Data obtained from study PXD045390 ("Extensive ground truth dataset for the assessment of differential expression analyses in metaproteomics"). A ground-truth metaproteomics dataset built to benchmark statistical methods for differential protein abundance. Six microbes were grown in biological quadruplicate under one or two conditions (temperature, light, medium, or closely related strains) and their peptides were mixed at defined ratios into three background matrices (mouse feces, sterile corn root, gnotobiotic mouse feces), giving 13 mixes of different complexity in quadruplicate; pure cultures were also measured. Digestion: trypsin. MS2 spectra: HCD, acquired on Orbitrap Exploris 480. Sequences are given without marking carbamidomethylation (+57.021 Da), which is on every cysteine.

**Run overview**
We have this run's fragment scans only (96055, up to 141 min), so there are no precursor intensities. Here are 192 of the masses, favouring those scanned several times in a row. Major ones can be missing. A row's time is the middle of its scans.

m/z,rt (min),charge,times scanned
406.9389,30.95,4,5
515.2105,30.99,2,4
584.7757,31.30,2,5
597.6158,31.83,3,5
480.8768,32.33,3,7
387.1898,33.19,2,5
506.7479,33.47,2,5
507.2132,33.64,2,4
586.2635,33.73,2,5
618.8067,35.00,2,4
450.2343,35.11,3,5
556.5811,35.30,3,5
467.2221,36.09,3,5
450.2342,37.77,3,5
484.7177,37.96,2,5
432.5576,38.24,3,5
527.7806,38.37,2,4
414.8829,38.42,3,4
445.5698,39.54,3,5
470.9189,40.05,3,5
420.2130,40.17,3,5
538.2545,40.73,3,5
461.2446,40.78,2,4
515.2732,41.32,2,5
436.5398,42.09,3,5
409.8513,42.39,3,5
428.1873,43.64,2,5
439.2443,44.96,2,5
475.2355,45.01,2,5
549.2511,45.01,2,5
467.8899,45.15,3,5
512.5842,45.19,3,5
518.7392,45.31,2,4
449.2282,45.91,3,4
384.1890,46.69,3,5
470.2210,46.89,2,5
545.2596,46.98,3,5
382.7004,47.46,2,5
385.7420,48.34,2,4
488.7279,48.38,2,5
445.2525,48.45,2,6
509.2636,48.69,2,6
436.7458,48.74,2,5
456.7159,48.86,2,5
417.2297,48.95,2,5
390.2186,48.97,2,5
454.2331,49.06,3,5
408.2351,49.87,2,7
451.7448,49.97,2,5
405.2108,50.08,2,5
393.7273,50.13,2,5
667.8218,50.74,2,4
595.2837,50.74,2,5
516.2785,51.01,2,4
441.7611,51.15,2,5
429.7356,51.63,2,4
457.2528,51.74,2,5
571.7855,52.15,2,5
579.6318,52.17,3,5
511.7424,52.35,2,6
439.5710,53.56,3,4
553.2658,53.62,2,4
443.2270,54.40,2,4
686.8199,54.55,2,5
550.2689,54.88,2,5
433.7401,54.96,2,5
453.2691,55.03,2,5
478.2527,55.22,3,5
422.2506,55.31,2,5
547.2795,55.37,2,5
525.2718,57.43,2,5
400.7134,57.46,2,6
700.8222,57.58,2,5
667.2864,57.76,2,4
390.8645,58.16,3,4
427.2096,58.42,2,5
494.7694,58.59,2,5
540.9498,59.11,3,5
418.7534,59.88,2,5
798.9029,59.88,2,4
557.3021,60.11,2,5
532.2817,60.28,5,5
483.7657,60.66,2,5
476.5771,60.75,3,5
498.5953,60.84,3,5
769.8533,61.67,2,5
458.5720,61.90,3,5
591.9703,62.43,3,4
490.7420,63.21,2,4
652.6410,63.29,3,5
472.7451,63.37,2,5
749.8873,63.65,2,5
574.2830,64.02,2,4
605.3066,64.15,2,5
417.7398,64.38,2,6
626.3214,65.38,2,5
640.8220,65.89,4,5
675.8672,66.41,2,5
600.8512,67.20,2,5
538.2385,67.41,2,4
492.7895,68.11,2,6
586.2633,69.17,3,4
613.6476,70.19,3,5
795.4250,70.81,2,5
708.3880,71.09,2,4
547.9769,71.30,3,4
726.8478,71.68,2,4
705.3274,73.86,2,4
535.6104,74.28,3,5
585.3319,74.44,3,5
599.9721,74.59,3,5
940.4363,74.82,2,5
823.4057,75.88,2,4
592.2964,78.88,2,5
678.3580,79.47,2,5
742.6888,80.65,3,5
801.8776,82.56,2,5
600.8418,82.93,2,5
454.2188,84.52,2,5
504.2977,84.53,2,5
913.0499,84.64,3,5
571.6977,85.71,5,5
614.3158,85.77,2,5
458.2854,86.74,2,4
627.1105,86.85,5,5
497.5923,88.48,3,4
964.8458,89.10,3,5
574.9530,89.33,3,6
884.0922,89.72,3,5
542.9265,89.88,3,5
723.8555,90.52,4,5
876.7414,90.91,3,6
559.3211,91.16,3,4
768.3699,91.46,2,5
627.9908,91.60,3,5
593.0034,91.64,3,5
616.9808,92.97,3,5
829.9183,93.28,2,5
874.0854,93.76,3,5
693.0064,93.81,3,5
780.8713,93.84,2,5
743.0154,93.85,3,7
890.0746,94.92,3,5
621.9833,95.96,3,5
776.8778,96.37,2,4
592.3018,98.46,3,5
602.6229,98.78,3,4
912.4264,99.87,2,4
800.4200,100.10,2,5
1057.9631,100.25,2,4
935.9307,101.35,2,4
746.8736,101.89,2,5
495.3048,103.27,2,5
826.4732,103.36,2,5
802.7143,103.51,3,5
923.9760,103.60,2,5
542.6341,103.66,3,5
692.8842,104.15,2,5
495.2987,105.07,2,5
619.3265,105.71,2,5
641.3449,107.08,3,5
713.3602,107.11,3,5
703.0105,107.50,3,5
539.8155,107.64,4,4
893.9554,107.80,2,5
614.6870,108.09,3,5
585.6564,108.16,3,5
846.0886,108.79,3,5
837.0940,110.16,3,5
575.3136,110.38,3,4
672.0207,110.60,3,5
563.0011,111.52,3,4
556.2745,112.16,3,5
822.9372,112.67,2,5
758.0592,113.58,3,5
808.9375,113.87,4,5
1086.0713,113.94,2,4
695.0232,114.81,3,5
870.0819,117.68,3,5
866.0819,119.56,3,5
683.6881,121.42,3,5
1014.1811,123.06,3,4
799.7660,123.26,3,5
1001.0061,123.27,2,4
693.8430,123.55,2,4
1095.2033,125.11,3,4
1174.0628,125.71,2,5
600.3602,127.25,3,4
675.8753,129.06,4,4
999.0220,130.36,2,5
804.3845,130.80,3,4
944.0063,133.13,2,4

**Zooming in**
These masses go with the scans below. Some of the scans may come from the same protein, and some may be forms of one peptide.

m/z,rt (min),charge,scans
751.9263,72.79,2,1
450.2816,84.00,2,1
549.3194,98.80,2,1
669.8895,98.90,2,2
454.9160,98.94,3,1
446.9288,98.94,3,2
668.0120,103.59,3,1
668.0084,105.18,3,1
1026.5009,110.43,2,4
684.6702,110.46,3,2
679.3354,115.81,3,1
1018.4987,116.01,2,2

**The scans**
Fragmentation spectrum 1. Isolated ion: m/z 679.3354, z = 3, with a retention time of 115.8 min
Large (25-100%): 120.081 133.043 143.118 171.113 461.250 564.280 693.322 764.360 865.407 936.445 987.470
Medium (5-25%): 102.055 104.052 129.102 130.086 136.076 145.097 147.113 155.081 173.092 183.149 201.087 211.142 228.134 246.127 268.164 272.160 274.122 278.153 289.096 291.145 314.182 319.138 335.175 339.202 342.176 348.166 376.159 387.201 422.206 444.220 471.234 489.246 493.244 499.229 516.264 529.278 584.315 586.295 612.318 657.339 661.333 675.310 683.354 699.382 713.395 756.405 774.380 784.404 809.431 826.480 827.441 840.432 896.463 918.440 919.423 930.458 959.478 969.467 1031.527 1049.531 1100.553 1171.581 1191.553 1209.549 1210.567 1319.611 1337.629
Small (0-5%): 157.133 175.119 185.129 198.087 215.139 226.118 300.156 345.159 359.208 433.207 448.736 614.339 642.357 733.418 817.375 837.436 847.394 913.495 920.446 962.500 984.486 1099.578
Ions assigned: 147.11 -> y1 | 278.15 -> y2 | 335.18 -> y3 | 422.21 -> y4 | 493.24 -> y5 | 564.28 -> y6 | 693.32 -> y7 | 764.36 -> y8 | 865.41 -> y9 | 433.21 -> y9++ | 936.45 -> y10 | 1049.53 -> y11 | 1209.55 -> y12 | 1337.63 -> y14 | 774.38 -> y16++ | 171.11 -> b2 | 228.13 -> b3 | 342.18 -> b5 | 489.25 -> b6 | 586.30 -> b7 | 699.38 -> b8 | 756.41 -> b9 | 827.44 -> b10 | 987.47 -> b11 | 1100.55 -> b12 | 1171.58 -> b13 | 129.10 -> y1-H2O | 130.09 -> y1-NH3 | 675.31 -> y7-H2O | 847.39 -> y9-H2O | 918.44 -> y10-H2O | 919.42 -> y10-NH3 | 1031.53 -> y11-H2O | 516.26 -> y11-H2O++ | 1191.55 -> y12-H2O | 1319.61 -> y14-H2O | 471.23 -> b6-H2O | 809.43 -> b10-H2O | 969.47 -> b11-H2O | 143.12 -> a2 | 314.18 -> a5 | 461.25 -> a6 | 959.48 -> a11 | 145.10 -> int(AT-CO) | 155.08 -> int(AT-H2O) | 157.13 -> int(LA-CO) | 173.09 -> int(AT) | 183.15 -> int(PL-CO) | 185.13 -> int(LA) | 201.09 -> int(AE) | 211.14 -> int(PL) | 246.13 -> int(CL-CO) | 268.16 -> int(PLG) | 274.12 -> int(CL) | 289.10 -> int(GAC) | 319.14 -> int(GGGF) | 339.20 -> int(PLGA) | 345.16 -> int(ACL) | 499.23 -> int(PLGAC) | 612.32 -> int(PLGACL) | 102.06 -> Imm-E | 104.05 -> Imm-M | 120.08 -> Imm-F | 133.04 -> Imm-C(cam)
Best candidate: GIGGGFPLGACLATAEAASGMK
Assignment confidence: very high, 99%
Source protein: Acetylornithine aminotransferase (gabT2, Q1MLW0, Rhizobium johnstonii)

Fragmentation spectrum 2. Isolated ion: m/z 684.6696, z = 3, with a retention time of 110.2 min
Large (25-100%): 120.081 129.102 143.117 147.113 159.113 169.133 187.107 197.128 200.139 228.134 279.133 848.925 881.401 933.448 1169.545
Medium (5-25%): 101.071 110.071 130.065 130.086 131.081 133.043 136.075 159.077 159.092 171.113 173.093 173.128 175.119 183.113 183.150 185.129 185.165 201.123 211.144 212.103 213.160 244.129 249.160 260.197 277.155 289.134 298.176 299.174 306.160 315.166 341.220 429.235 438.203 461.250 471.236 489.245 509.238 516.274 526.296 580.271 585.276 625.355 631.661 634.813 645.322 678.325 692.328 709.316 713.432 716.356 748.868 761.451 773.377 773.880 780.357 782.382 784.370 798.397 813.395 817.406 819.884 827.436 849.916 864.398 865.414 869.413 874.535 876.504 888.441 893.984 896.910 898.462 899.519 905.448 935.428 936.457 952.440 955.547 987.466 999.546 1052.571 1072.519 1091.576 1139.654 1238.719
Relative to scan 1, this peptide measures about 16.00 Da heavier. The peaks in common include scan 1's b2, b3, b6, b10, b11 and y1. Moved by the same mass: scan 1's y4 to 438.20, y5 to 509.24, y6 to 580.27, y7 to 709.32, y8 to 780.36.
Ions assigned: 147.11 -> y1 | 438.20 -> y4 | 509.24 -> y5 | 580.27 -> y6 | 709.32 -> y7 | 780.36 -> y8 | 881.40 -> y9 | 952.44 -> y10 | 782.38 -> y16++ | 171.11 -> b2 | 228.13 -> b3 | 489.25 -> b6 | 827.44 -> b10 | 987.47 -> b11 | 129.10 -> y1-H2O | 130.09 -> y1-NH3 | 516.27 -> y6-CH4SO | 645.32 -> y7-CH4SO | 716.36 -> y8-CH4SO | 817.41 -> y9-CH4SO | 888.44 -> y10-CH4SO | 773.38 -> y16-H2O++ | 471.24 -> b6-H2O | 143.12 -> a2 | 200.14 -> a3 | 461.25 -> a6 | 244.13 -> int(ATA) | 120.08 -> Imm-F | 133.04 -> Imm-C(cam) | 773.88 -> y16-H2O++ M+1
Best candidate: GIGGGFPLGACLATAEAASGM[+15.9949]K
Assignment confidence: very high, 99%
Source protein: Acetylornithine aminotransferase (gabT2, Q1MLW0, Rhizobium johnstonii)
Likely also present: NIIANPNCSTAQLVVALKPLHDFAK/4 at m/z 684.38, with 341.22 -> b3 | 526.30 -> b5 | 1139.65 -> y10 | 1238.72 -> y11

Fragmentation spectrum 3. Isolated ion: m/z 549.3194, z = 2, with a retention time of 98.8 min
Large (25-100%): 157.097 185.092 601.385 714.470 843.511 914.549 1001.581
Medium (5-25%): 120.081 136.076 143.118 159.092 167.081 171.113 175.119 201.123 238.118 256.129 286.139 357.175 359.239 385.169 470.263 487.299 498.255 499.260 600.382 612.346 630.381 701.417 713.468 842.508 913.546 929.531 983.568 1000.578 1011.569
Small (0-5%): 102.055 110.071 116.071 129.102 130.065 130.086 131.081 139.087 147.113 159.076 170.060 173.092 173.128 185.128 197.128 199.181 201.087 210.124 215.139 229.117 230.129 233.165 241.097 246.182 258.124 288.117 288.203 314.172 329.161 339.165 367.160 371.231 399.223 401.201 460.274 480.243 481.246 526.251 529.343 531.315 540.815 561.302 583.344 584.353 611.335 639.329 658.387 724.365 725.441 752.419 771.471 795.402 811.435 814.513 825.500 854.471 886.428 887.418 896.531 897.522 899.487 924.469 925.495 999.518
Ions assigned: 175.12 -> y1 | 288.20 -> y2 | 359.24 -> y3 | 487.30 -> y4 | 600.38 -> y5 | 713.47 -> y6 | 842.51 -> y7 | 913.55 -> y8 | 1000.58 -> y9 | 185.09 -> b2 | 256.13 -> b3 | 385.17 -> b4 | 498.26 -> b5 | 611.34 -> b6 | 167.08 -> b2-H2O | 238.12 -> b3-H2O | 367.16 -> b4-H2O | 480.24 -> b5-H2O | 157.10 -> a2 | 357.18 -> a4 | 470.26 -> a5 | 583.34 -> a6 | 288.12 -> int(SAE) | 314.17 -> int(AEL) | 401.20 -> int(SAEL) | 102.06 -> Imm-E
Best candidate: PSAELLQAIR
Assignment confidence: very high, 99%
Source protein: Acetylornithine aminotransferase (gabT2, Q1MLW0, Rhizobium johnstonii)

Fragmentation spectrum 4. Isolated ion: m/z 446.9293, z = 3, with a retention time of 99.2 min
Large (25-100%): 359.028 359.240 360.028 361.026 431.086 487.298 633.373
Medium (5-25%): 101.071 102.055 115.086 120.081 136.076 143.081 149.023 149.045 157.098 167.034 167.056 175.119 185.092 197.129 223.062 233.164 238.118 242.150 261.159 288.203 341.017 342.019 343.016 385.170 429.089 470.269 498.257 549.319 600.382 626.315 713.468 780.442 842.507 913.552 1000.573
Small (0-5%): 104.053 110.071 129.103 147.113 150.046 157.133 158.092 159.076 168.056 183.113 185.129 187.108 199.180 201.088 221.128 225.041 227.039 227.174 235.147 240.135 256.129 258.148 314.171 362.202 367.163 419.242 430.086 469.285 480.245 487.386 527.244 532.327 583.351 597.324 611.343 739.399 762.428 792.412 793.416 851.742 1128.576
Relative to scan 3, this peptide measures about 241.14 Da heavier. Shared peaks include scan 3's y2, y3, y4, y5, y6, y7, y8 and y9. Moved by the same mass: scan 3's b4 to 626.32 (b7 here), b5 to 739.40 (b8 here).
Ions assigned: 175.12 -> y1 | 288.20 -> y2 | 359.24 -> y3 | 487.30 -> y4 | 600.38 -> y5 | 713.47 -> y6 | 842.51 -> y7 | 913.55 -> y8 | 1000.57 -> y9 | 549.32 -> y10++ | 143.08 -> b2 | 242.15 -> b3 | 626.32 -> b7 | 739.40 -> b8 | 158.09 -> y1-NH3 | 469.29 -> y4-H2O | 470.27 -> y4-NH3 | 583.35 -> y5-NH3 | 115.09 -> a2 | 238.12 -> int(PSA-H2O) | 256.13 -> int(PSA) | 314.17 -> int(AEL) | 385.17 -> int(PSAE) | 498.26 -> int(PSAEL) | 611.34 -> int(PSAELL) | 101.07 -> Imm-Q | 102.06 -> Imm-E
Best candidate: AAVPSAELLQAIR
Assignment confidence: very high, 99%
Source protein: Acetylornithine aminotransferase (gabT2, Q1MLW0, Rhizobium johnstonii)
Likely also present: IFTLFPR/2 at m/z 447.27, with 261.16 -> b2 | 419.24 -> y3 | 532.33 -> y4 | 633.37 -> y5 | 780.44 -> y6

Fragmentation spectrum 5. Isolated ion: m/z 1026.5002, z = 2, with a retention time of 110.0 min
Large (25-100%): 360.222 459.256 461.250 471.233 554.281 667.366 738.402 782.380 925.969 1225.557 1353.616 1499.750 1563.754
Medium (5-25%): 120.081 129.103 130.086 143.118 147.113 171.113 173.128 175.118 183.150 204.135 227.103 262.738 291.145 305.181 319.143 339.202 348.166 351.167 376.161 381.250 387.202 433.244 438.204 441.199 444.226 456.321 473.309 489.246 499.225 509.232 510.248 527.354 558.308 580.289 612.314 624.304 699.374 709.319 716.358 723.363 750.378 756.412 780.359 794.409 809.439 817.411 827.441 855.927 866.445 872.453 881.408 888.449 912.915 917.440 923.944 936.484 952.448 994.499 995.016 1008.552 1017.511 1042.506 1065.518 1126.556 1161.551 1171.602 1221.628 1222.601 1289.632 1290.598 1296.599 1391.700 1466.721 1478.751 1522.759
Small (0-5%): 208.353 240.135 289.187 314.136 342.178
The same neutral mass as scan 2, in a different charge state and at about the same time. Recurring here: scan 2's y1, y4, y5, y7, y8, y9, y10 and y16++.
Ions assigned: 147.11 -> y1 | 351.17 -> y3 | 438.20 -> y4 | 509.23 -> y5 | 709.32 -> y7 | 780.36 -> y8 | 881.41 -> y9 | 952.45 -> y10 | 1065.52 -> y11 | 1225.56 -> y12 | 1296.60 -> y13 | 1353.62 -> y14 | 1466.72 -> y15 | 1563.75 -> y16 | 782.38 -> y16++ | 855.93 -> y17++ | 171.11 -> b2 | 342.18 -> b5 | 489.25 -> b6 | 699.37 -> b8 | 756.41 -> b9 | 827.44 -> b10 | 1171.60 -> b13 | 129.10 -> y1-H2O | 130.09 -> y1-NH3 | 716.36 -> y8-CH4SO | 817.41 -> y9-CH4SO | 888.45 -> y10-CH4SO | 1499.75 -> y16-CH4SO | 750.38 -> y16-CH4SO++ | 471.23 -> b6-H2O | 738.40 -> b9-H2O | 809.44 -> b10-H2O | 143.12 -> a2 | 461.25 -> a6 | 994.50 -> prec-CH4SO++ | 1017.51 -> prec-H2O++ | 319.14 -> int(GGGF) | 339.20 -> int(PLGA) | 612.31 -> int(PLGACL) | 120.08 -> Imm-F
Best candidate: GIGGGFPLGACLATAEAASGM[+15.9949]K
Assignment confidence: very high, 99%
Source protein: Acetylornithine aminotransferase (gabT2, Q1MLW0, Rhizobium johnstonii)

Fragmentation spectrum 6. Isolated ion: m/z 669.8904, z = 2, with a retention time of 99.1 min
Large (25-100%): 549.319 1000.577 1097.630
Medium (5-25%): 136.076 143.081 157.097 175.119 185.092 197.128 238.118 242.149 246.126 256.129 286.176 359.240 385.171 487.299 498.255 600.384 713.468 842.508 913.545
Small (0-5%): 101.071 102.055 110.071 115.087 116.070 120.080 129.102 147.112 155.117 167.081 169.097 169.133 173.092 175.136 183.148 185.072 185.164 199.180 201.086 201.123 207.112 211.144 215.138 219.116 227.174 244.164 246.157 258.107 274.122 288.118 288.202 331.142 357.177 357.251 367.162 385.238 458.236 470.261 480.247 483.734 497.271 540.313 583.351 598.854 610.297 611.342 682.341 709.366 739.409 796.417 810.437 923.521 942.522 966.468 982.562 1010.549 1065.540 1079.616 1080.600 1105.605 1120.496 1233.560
The same neutral mass as scan 4, in a different charge state and at about the same time. The peaks in common include scan 4's y3, y4, y5, y6, y7, y8, y9 and y10++.
Ions assigned: 175.12 -> y1 | 288.20 -> y2 | 359.24 -> y3 | 487.30 -> y4 | 600.38 -> y5 | 713.47 -> y6 | 842.51 -> y7 | 913.55 -> y8 | 1000.58 -> y9 | 1097.63 -> y10 | 549.32 -> y10++ | 598.85 -> y11++ | 143.08 -> b2 | 242.15 -> b3 | 497.27 -> b6 | 583.35 -> y5-NH3 | 982.56 -> y9-H2O | 1079.62 -> y10-H2O | 1080.60 -> y10-NH3 | 540.31 -> y10-H2O++ | 115.09 -> a2 | 157.10 -> int(PS-CO) | 167.08 -> int(PS-H2O) | 169.13 -> int(VP-CO) | 173.09 -> int(AE-CO) | 185.09 -> int(PS) | 197.13 -> int(VP) | 199.18 -> int(LL-CO) | 201.09 -> int(AE) | 227.17 -> int(LL) | 238.12 -> int(PSA-H2O) | 256.13 -> int(PSA) | 288.12 -> int(SAE) | 385.17 -> int(PSAE) | 498.26 -> int(PSAEL) | 611.34 -> int(PSAELL) | 101.07 -> Imm-Q | 102.06 -> Imm-E
Best candidate: AAVPSAELLQAIR
Assignment confidence: very high, 99%
Source protein: Acetylornithine aminotransferase (gabT2, Q1MLW0, Rhizobium johnstonii)

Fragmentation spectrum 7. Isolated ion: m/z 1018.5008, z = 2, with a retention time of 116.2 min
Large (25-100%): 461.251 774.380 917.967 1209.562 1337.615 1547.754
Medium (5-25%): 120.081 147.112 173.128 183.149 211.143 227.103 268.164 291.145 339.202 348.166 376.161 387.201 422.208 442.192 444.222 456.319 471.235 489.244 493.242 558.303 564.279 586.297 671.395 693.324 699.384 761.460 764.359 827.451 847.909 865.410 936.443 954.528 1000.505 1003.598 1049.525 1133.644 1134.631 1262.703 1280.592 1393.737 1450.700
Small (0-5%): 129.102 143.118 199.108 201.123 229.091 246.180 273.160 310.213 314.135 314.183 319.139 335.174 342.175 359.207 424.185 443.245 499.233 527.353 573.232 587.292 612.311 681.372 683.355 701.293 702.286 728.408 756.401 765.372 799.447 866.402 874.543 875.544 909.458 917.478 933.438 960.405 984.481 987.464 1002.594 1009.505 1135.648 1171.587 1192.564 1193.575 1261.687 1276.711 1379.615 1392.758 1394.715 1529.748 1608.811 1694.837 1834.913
Same neutral mass as scan 1, at another charge and at about the same time. The peaks in common include that scan's y7, y8, y9, y10, y11, y12, y14 and y16++.
Ions assigned: 147.11 -> y1 | 335.17 -> y3 | 422.21 -> y4 | 493.24 -> y5 | 564.28 -> y6 | 693.32 -> y7 | 764.36 -> y8 | 865.41 -> y9 | 936.44 -> y10 | 1049.53 -> y11 | 1209.56 -> y12 | 1280.59 -> y13 | 1337.62 -> y14 | 1450.70 -> y15 | 1547.75 -> y16 | 774.38 -> y16++ | 1694.84 -> y17 | 847.91 -> y17++ | 933.44 -> y20++ | 342.18 -> b5 | 489.24 -> b6 | 586.30 -> b7 | 699.38 -> b8 | 756.40 -> b9 | 987.46 -> b11 | 1171.59 -> b13 | 129.10 -> y1-H2O | 1529.75 -> y16-H2O | 765.37 -> y16-H2O++ | 471.24 -> b6-H2O | 681.37 -> b8-H2O | 143.12 -> a2 | 314.18 -> a5 | 461.25 -> a6 | 558.30 -> a7 | 728.41 -> a9 | 183.15 -> int(PL-CO) | 211.14 -> int(PL) | 268.16 -> int(PLG) | 319.14 -> int(GGGF) | 339.20 -> int(PLGA) | 499.23 -> int(PLGAC) | 612.31 -> int(PLGACL) | 120.08 -> Imm-F
Best candidate: GIGGGFPLGACLATAEAASGMK
Assignment confidence: very high, 99%
Source protein: Acetylornithine aminotransferase (gabT2, Q1MLW0, Rhizobium johnstonii)
Likely also present: TVPESQMQMQLSFAPLVK/2 at m/z 1017.53, with 201.12 -> b2 | 246.18 -> y2 | 456.32 -> y4 | 527.35 -> y5 | 874.54 -> y8 | 1002.59 -> y9 | 1261.69 -> y11

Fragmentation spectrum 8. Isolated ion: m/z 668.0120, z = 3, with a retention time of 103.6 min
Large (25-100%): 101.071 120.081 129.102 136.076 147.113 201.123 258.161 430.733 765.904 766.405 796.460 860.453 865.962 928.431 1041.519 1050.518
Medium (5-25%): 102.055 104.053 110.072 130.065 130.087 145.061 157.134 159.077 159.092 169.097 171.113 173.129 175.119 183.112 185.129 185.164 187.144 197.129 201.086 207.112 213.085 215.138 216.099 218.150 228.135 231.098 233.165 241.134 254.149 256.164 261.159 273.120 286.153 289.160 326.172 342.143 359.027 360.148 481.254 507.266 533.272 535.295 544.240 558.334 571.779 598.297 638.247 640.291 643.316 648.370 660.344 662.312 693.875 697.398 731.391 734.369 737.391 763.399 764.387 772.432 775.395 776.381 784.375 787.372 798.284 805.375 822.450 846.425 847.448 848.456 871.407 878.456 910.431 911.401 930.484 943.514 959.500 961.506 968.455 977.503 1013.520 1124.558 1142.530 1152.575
Ions assigned: 147.11 -> y1 | 218.15 -> y2 | 535.30 -> y5 | 648.37 -> y6 | 763.40 -> y7 | 860.45 -> y8 | 430.73 -> y8++ | 961.51 -> y9 | 481.25 -> y9++ | 261.16 -> b2 | 598.30 -> b5 | 784.38 -> b6 | 871.41 -> b7 | 928.43 -> b8 | 1041.52 -> b9 | 571.78 -> b10++ | 734.37 -> b13++ | 129.10 -> y1-H2O | 130.09 -> y1-NH3 | 201.12 -> y2-NH3 | 796.46 -> y8-CH4SO | 910.43 -> b8-H2O | 1124.56 -> b10-H2O | 233.17 -> a2 | 1013.52 -> a9 | 326.17 -> int(PDI) | 544.24 -> int(PDIM[+15.9949]A) | 102.06 -> Imm-E | 104.05 -> Imm-M | 110.07 -> Imm-H | 120.08 -> Imm-F | 159.09 -> Imm-W
Best candidate: LFAHEWSGITPDIM[+15.9949]AVAK
Assignment confidence: very high, 99%
Source protein: Acetylornithine aminotransferase (gabT2, Q1MLW0, Rhizobium johnstonii)

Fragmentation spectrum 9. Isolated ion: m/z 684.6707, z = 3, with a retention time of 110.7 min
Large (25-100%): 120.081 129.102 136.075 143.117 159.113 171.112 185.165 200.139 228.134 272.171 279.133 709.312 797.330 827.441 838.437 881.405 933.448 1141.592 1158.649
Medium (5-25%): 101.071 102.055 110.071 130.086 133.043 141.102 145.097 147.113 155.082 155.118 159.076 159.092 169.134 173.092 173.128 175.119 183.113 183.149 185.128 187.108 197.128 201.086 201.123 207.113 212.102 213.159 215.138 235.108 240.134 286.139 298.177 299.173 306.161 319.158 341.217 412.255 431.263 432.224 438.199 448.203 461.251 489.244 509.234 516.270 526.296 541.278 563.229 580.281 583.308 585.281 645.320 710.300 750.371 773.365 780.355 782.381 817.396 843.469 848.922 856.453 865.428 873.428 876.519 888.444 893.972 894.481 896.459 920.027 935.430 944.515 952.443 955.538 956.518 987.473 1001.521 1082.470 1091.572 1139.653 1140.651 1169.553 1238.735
The same precursor as scan 2 and at about the same time. The peaks in common include that scan's y4, y5, y6, y7, y8, y9, y10 and y16++.
Ions assigned: 147.11 -> y1 | 438.20 -> y4 | 509.23 -> y5 | 580.28 -> y6 | 709.31 -> y7 | 780.36 -> y8 | 881.41 -> y9 | 952.44 -> y10 | 782.38 -> y16++ | 171.11 -> b2 | 228.13 -> b3 | 489.24 -> b6 | 827.44 -> b10 | 987.47 -> b11 | 129.10 -> y1-H2O | 130.09 -> y1-NH3 | 645.32 -> y7-CH4SO | 888.44 -> y10-CH4SO | 1001.52 -> y11-CH4SO | 773.37 -> y16-H2O++ | 143.12 -> a2 | 200.14 -> a3 | 461.25 -> a6 | 102.06 -> Imm-E | 120.08 -> Imm-F | 133.04 -> Imm-C(cam)
Best candidate: GIGGGFPLGACLATAEAASGM[+15.9949]K
Assignment confidence: very high, 99%
Source protein: Acetylornithine aminotransferase (gabT2, Q1MLW0, Rhizobium johnstonii)

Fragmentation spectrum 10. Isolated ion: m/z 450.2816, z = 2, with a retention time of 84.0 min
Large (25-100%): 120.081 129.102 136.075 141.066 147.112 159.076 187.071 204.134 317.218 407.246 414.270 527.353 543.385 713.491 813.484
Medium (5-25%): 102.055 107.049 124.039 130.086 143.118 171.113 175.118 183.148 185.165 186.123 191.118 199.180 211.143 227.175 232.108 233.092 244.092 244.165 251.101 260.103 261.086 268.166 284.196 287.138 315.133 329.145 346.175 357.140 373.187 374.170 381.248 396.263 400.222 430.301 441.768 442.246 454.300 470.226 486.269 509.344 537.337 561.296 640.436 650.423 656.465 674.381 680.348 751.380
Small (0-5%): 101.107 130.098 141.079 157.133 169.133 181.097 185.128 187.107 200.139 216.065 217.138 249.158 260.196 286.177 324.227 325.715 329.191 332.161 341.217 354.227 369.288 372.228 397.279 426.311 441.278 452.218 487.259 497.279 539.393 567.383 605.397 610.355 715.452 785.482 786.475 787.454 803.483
Ions assigned: 147.11 -> y1 | 260.20 -> y2 | 317.22 -> y3 | 430.30 -> y4 | 543.39 -> y5 | 656.47 -> y6 | 713.49 -> y7 | 187.07 -> b2 | 244.09 -> b3 | 129.10 -> y1-H2O | 130.09 -> y1-NH3 | 159.08 -> a2 | 441.28 -> prec-H2O++ | 441.77 -> prec-NH3++ | 284.20 -> int(GLL) | 397.28 -> int(GLLL) | 101.11 -> Imm-K | 102.06 -> Imm-E
Best candidate: GEGLLLGIK
Assignment confidence: very high, 99%
Source protein: Acetylornithine aminotransferase (gabT2, Q1MLW0, Rhizobium johnstonii)

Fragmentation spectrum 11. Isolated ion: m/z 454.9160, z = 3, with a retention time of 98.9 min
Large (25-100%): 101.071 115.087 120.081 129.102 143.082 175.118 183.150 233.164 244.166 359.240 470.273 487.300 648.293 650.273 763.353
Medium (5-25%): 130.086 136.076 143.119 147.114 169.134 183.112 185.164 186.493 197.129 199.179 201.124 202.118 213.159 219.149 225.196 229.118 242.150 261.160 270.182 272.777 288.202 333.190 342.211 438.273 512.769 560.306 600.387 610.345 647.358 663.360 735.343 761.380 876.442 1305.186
Against scan 6, the neutral mass is about 23.96 Da heavier. Recurring here: that scan's b2, b3, y1, y2, y3, y4 and y5.
Ions assigned: 175.12 -> y1 | 288.20 -> y2 | 359.24 -> y3 | 487.30 -> y4 | 600.39 -> y5 | 512.77 -> y9++ | 143.08 -> b2 | 242.15 -> b3 | 650.27 -> b7 | 763.35 -> b8 | 876.44 -> b9 | 342.21 -> y3-NH3 | 470.27 -> y4-NH3 | 115.09 -> a2 | 169.13 -> int(VP-CO) | 197.13 -> int(VP) | 101.07 -> Imm-Q
Best candidate: AAVPSAELLQAIR plus an aluminium ion in place of three protons (+23.958 Da), site not determined
Assignment confidence: high, 90%
Source protein: Acetylornithine aminotransferase (gabT2, Q1MLW0, Rhizobium johnstonii)

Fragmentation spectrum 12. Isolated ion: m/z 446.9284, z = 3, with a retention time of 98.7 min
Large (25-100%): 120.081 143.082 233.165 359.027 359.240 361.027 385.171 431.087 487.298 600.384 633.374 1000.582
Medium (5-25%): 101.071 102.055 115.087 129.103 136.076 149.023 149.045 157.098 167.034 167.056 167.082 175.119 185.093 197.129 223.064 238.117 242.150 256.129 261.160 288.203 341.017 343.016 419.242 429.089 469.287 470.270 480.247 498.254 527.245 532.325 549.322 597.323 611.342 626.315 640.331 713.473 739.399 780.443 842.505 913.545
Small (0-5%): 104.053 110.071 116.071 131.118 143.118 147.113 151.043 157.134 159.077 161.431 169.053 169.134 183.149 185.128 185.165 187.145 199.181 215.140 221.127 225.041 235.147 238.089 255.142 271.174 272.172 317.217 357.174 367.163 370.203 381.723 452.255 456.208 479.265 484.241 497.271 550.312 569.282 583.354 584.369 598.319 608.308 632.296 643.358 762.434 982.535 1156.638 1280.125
The same precursor as scan 4 and at about the same time. The peaks in common include scan 4's y3, y4, y5, y6, y7, y8, y9 and y10++.
Ions assigned: 175.12 -> y1 | 288.20 -> y2 | 359.24 -> y3 | 487.30 -> y4 | 600.38 -> y5 | 713.47 -> y6 | 842.51 -> y7 | 913.55 -> y8 | 1000.58 -> y9 | 549.32 -> y10++ | 143.08 -> b2 | 242.15 -> b3 | 497.27 -> b6 | 626.32 -> b7 | 739.40 -> b8 | 271.17 -> y2-NH3 | 469.29 -> y4-H2O | 470.27 -> y4-NH3 | 583.35 -> y5-NH3 | 479.27 -> b6-H2O | 608.31 -> b7-H2O | 115.09 -> a2 | 598.32 -> a7 | 238.12 -> int(PSA-H2O) | 256.13 -> int(PSA) | 385.17 -> int(PSAE) | 498.25 -> int(PSAEL) | 611.34 -> int(PSAELL) | 101.07 -> Imm-Q | 102.06 -> Imm-E
Best candidate: AAVPSAELLQAIR
Assignment confidence: very high, 99%
Source protein: Acetylornithine aminotransferase (gabT2, Q1MLW0, Rhizobium johnstonii)
Likely also present: IFTLFPR/2 at m/z 447.27, with 261.16 -> b2 | 272.17 -> y2 | 419.24 -> y3 | 532.33 -> y4 | 633.37 -> y5 | 780.44 -> y6

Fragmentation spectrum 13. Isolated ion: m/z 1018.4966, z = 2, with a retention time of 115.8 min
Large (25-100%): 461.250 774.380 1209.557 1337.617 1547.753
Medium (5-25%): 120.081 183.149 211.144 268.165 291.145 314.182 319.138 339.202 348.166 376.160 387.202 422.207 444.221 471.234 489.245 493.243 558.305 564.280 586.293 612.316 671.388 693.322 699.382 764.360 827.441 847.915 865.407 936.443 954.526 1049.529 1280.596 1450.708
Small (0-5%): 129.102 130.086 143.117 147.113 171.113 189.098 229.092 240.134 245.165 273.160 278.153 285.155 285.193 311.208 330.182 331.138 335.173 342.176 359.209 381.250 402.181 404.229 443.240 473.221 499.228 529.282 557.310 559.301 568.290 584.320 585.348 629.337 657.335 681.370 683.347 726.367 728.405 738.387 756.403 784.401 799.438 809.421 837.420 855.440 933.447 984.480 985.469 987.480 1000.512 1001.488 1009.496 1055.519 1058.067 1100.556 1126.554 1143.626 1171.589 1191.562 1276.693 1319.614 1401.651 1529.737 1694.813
Same neutral mass as scan 1, at another charge and at about the same time. Shared peaks include that scan's y7, y8, y9, y10, y11, y12, y14 and y16++.
Ions assigned: 147.11 -> y1 | 278.15 -> y2 | 335.17 -> y3 | 422.21 -> y4 | 493.24 -> y5 | 564.28 -> y6 | 693.32 -> y7 | 764.36 -> y8 | 865.41 -> y9 | 936.44 -> y10 | 1049.53 -> y11 | 1209.56 -> y12 | 1280.60 -> y13 | 1337.62 -> y14 | 1450.71 -> y15 | 1547.75 -> y16 | 774.38 -> y16++ | 1694.81 -> y17 | 847.92 -> y17++ | 933.45 -> y20++ | 171.11 -> b2 | 285.16 -> b4 | 342.18 -> b5 | 489.25 -> b6 | 586.29 -> b7 | 699.38 -> b8 | 756.40 -> b9 | 827.44 -> b10 | 1100.56 -> b12 | 1171.59 -> b13 | 129.10 -> y1-H2O | 130.09 -> y1-NH3 | 1319.61 -> y14-H2O | 1529.74 -> y16-H2O | 471.23 -> b6-H2O | 568.29 -> b7-H2O | 681.37 -> b8-H2O | 738.39 -> b9-H2O | 143.12 -> a2 | 314.18 -> a5 | 461.25 -> a6 | 558.31 -> a7 | 671.39 -> a8 | 728.41 -> a9 | 1009.50 -> prec-H2O++ | 183.15 -> int(PL-CO) | 211.14 -> int(PL) | 268.17 -> int(PLG) | 319.14 -> int(GGGF) | 339.20 -> int(PLGA) | 402.18 -> int(LGAC) | 612.32 -> int(PLGACL) | 120.08 -> Imm-F
Best candidate: GIGGGFPLGACLATAEAASGMK
Assignment confidence: very high, 99%
Source protein: Acetylornithine aminotransferase (gabT2, Q1MLW0, Rhizobium johnstonii)

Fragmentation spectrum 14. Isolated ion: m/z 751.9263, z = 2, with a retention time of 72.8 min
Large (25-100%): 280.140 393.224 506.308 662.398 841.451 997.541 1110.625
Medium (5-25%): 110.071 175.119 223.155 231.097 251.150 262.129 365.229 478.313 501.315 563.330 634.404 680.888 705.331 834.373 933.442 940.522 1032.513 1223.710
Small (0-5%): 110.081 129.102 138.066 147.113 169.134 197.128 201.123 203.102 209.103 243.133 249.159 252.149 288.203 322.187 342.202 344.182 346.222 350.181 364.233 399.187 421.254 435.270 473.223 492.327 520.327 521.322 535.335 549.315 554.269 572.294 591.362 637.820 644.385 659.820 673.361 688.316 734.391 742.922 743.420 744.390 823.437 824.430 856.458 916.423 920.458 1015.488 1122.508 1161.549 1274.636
Ions assigned: 175.12 -> y1 | 288.20 -> y2 | 501.32 -> y4 | 673.36 -> y6 | 841.45 -> y8 | 940.52 -> y9 | 997.54 -> y10 | 1110.63 -> y11 | 1223.71 -> y12 | 680.89 -> y13++ | 280.14 -> b3 | 393.22 -> b4 | 506.31 -> b5 | 563.33 -> b6 | 662.40 -> b7 | 823.44 -> y8-H2O | 824.43 -> y8-NH3 | 262.13 -> b3-H2O | 644.39 -> b7-H2O | 365.23 -> a4 | 478.31 -> a5 | 535.34 -> a6 | 634.40 -> a7 | 742.92 -> prec-H2O++ | 169.13 -> int(VP-CO) | 197.13 -> int(VP) | 209.10 -> int(AH) | 223.16 -> int(HL-CO) | 251.15 -> int(HL) | 322.19 -> int(AHL) | 364.23 -> int(HLL) | 421.25 -> int(HLLG) | 435.27 -> int(AHLL) | 110.07 -> Imm-H | 743.42 -> prec-H2O++ M+1
Best candidate: AAHLLGVPAGDNVIR
Assignment confidence: very high, 99%
Source protein: Acetylornithine aminotransferase (gabT2, Q1MLW0, Rhizobium johnstonii)

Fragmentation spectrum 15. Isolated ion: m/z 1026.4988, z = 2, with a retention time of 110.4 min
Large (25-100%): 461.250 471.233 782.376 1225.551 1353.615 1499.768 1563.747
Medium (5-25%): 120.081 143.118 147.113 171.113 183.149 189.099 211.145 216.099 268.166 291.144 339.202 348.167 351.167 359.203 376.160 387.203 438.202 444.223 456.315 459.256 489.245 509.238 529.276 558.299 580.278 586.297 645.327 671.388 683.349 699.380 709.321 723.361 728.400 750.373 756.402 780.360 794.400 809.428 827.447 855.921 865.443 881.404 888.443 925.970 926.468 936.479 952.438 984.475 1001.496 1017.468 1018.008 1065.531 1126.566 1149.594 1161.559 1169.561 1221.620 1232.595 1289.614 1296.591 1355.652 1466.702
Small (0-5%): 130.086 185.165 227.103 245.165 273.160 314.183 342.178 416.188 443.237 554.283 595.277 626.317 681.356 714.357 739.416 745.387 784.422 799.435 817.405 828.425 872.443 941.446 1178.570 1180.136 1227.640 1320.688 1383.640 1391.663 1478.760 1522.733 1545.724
The same precursor as scan 5 and at about the same time. Recurring here: that scan's y11, y12, y13, y14, y15, y16, y16++ and y17++.
Ions assigned: 147.11 -> y1 | 351.17 -> y3 | 438.20 -> y4 | 509.24 -> y5 | 580.28 -> y6 | 709.32 -> y7 | 780.36 -> y8 | 881.40 -> y9 | 952.44 -> y10 | 1065.53 -> y11 | 1225.55 -> y12 | 1296.59 -> y13 | 1353.62 -> y14 | 1466.70 -> y15 | 1563.75 -> y16 | 782.38 -> y16++ | 855.92 -> y17++ | 941.45 -> y20++ | 171.11 -> b2 | 342.18 -> b5 | 489.25 -> b6 | 586.30 -> b7 | 699.38 -> b8 | 756.40 -> b9 | 827.45 -> b10 | 130.09 -> y1-NH3 | 817.41 -> y9-CH4SO | 888.44 -> y10-CH4SO | 1161.56 -> y12-CH4SO | 1232.60 -> y13-CH4SO | 1289.61 -> y14-CH4SO | 1545.72 -> y16-H2O | 471.23 -> b6-H2O | 809.43 -> b10-H2O | 143.12 -> a2 | 314.18 -> a5 | 461.25 -> a6 | 671.39 -> a8 | 183.15 -> int(PL-CO) | 211.15 -> int(PL) | 216.10 -> int(ASG) | 268.17 -> int(PLG) | 339.20 -> int(PLGA) | 120.08 -> Imm-F
Best candidate: GIGGGFPLGACLATAEAASGM[+15.9949]K
Assignment confidence: very high, 99%
Source protein: Acetylornithine aminotransferase (gabT2, Q1MLW0, Rhizobium johnstonii)

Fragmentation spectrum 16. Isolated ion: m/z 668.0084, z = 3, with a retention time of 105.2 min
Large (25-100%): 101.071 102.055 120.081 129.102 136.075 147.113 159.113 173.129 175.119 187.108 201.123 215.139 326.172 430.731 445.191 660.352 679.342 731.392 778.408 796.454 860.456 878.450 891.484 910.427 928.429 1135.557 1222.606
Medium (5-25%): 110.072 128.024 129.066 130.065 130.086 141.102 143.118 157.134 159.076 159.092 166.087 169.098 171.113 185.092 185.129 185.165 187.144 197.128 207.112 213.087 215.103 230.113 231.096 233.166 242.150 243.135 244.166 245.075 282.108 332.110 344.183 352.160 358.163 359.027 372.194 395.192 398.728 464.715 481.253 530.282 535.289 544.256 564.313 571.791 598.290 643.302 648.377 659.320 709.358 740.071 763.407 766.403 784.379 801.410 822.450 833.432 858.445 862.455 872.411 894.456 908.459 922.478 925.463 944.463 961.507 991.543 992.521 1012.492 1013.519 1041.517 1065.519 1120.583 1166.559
The same precursor as scan 8, but 2 min later. The peaks in common include that scan's y1, y5, y6, y7, y8, y8++, y9 and y9++.
Ions assigned: 147.11 -> y1 | 159.11 -> y3++ | 535.29 -> y5 | 648.38 -> y6 | 763.41 -> y7 | 860.46 -> y8 | 430.73 -> y8++ | 961.51 -> y9 | 481.25 -> y9++ | 598.29 -> b5 | 784.38 -> b6 | 928.43 -> b8 | 464.72 -> b8++ | 1041.52 -> b9 | 571.79 -> b10++ | 129.10 -> y1-H2O | 130.09 -> y1-NH3 | 201.12 -> y2-NH3 | 796.45 -> y8-CH4SO | 944.46 -> y9-NH3 | 910.43 -> b8-H2O | 233.17 -> a2 | 1013.52 -> a9 | 242.15 -> int(AVA) | 326.17 -> int(PDI) | 102.06 -> Imm-E | 110.07 -> Imm-H | 120.08 -> Imm-F | 159.09 -> Imm-W
Best candidate: LFAHEWSGITPDIM[+15.9949]AVAK
Assignment confidence: very high, 99%
Source protein: Acetylornithine aminotransferase (gabT2, Q1MLW0, Rhizobium johnstonii)

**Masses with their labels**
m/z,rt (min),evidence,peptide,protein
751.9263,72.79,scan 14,AAHLLGVPAGDNVIR,gabT2
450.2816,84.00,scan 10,GEGLLLGIK,gabT2
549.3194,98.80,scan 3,PSAELLQAIR,gabT2
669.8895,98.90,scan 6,AAVPSAELLQAIR,gabT2
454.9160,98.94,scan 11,"AAVPSAELLQAIR plus an aluminium ion in place of three protons (+23.958 Da), site not determined",gabT2
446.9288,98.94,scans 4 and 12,AAVPSAELLQAIR,gabT2
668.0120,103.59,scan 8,LFAHEWSGITPDIM[+15.9949]AVAK,gabT2
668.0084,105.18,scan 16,LFAHEWSGITPDIM[+15.9949]AVAK,gabT2
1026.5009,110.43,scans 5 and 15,GIGGGFPLGACLATAEAASGM[+15.9949]K,gabT2
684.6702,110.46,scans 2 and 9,GIGGGFPLGACLATAEAASGM[+15.9949]K,gabT2
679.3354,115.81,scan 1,GIGGGFPLGACLATAEAASGMK,gabT2
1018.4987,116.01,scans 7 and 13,GIGGGFPLGACLATAEAASGMK,gabT2

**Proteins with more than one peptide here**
- Scans 1, 2, 3, 4, 5, 6, 7, 8, 9, 10, 11, 12, 13, 14, 15 and 16: 6 peptides of Acetylornithine aminotransferase (gabT2, Q1MLW0, Rhizobium johnstonii). These scans cover residues 238-277 and 338-374 of its 409 residues.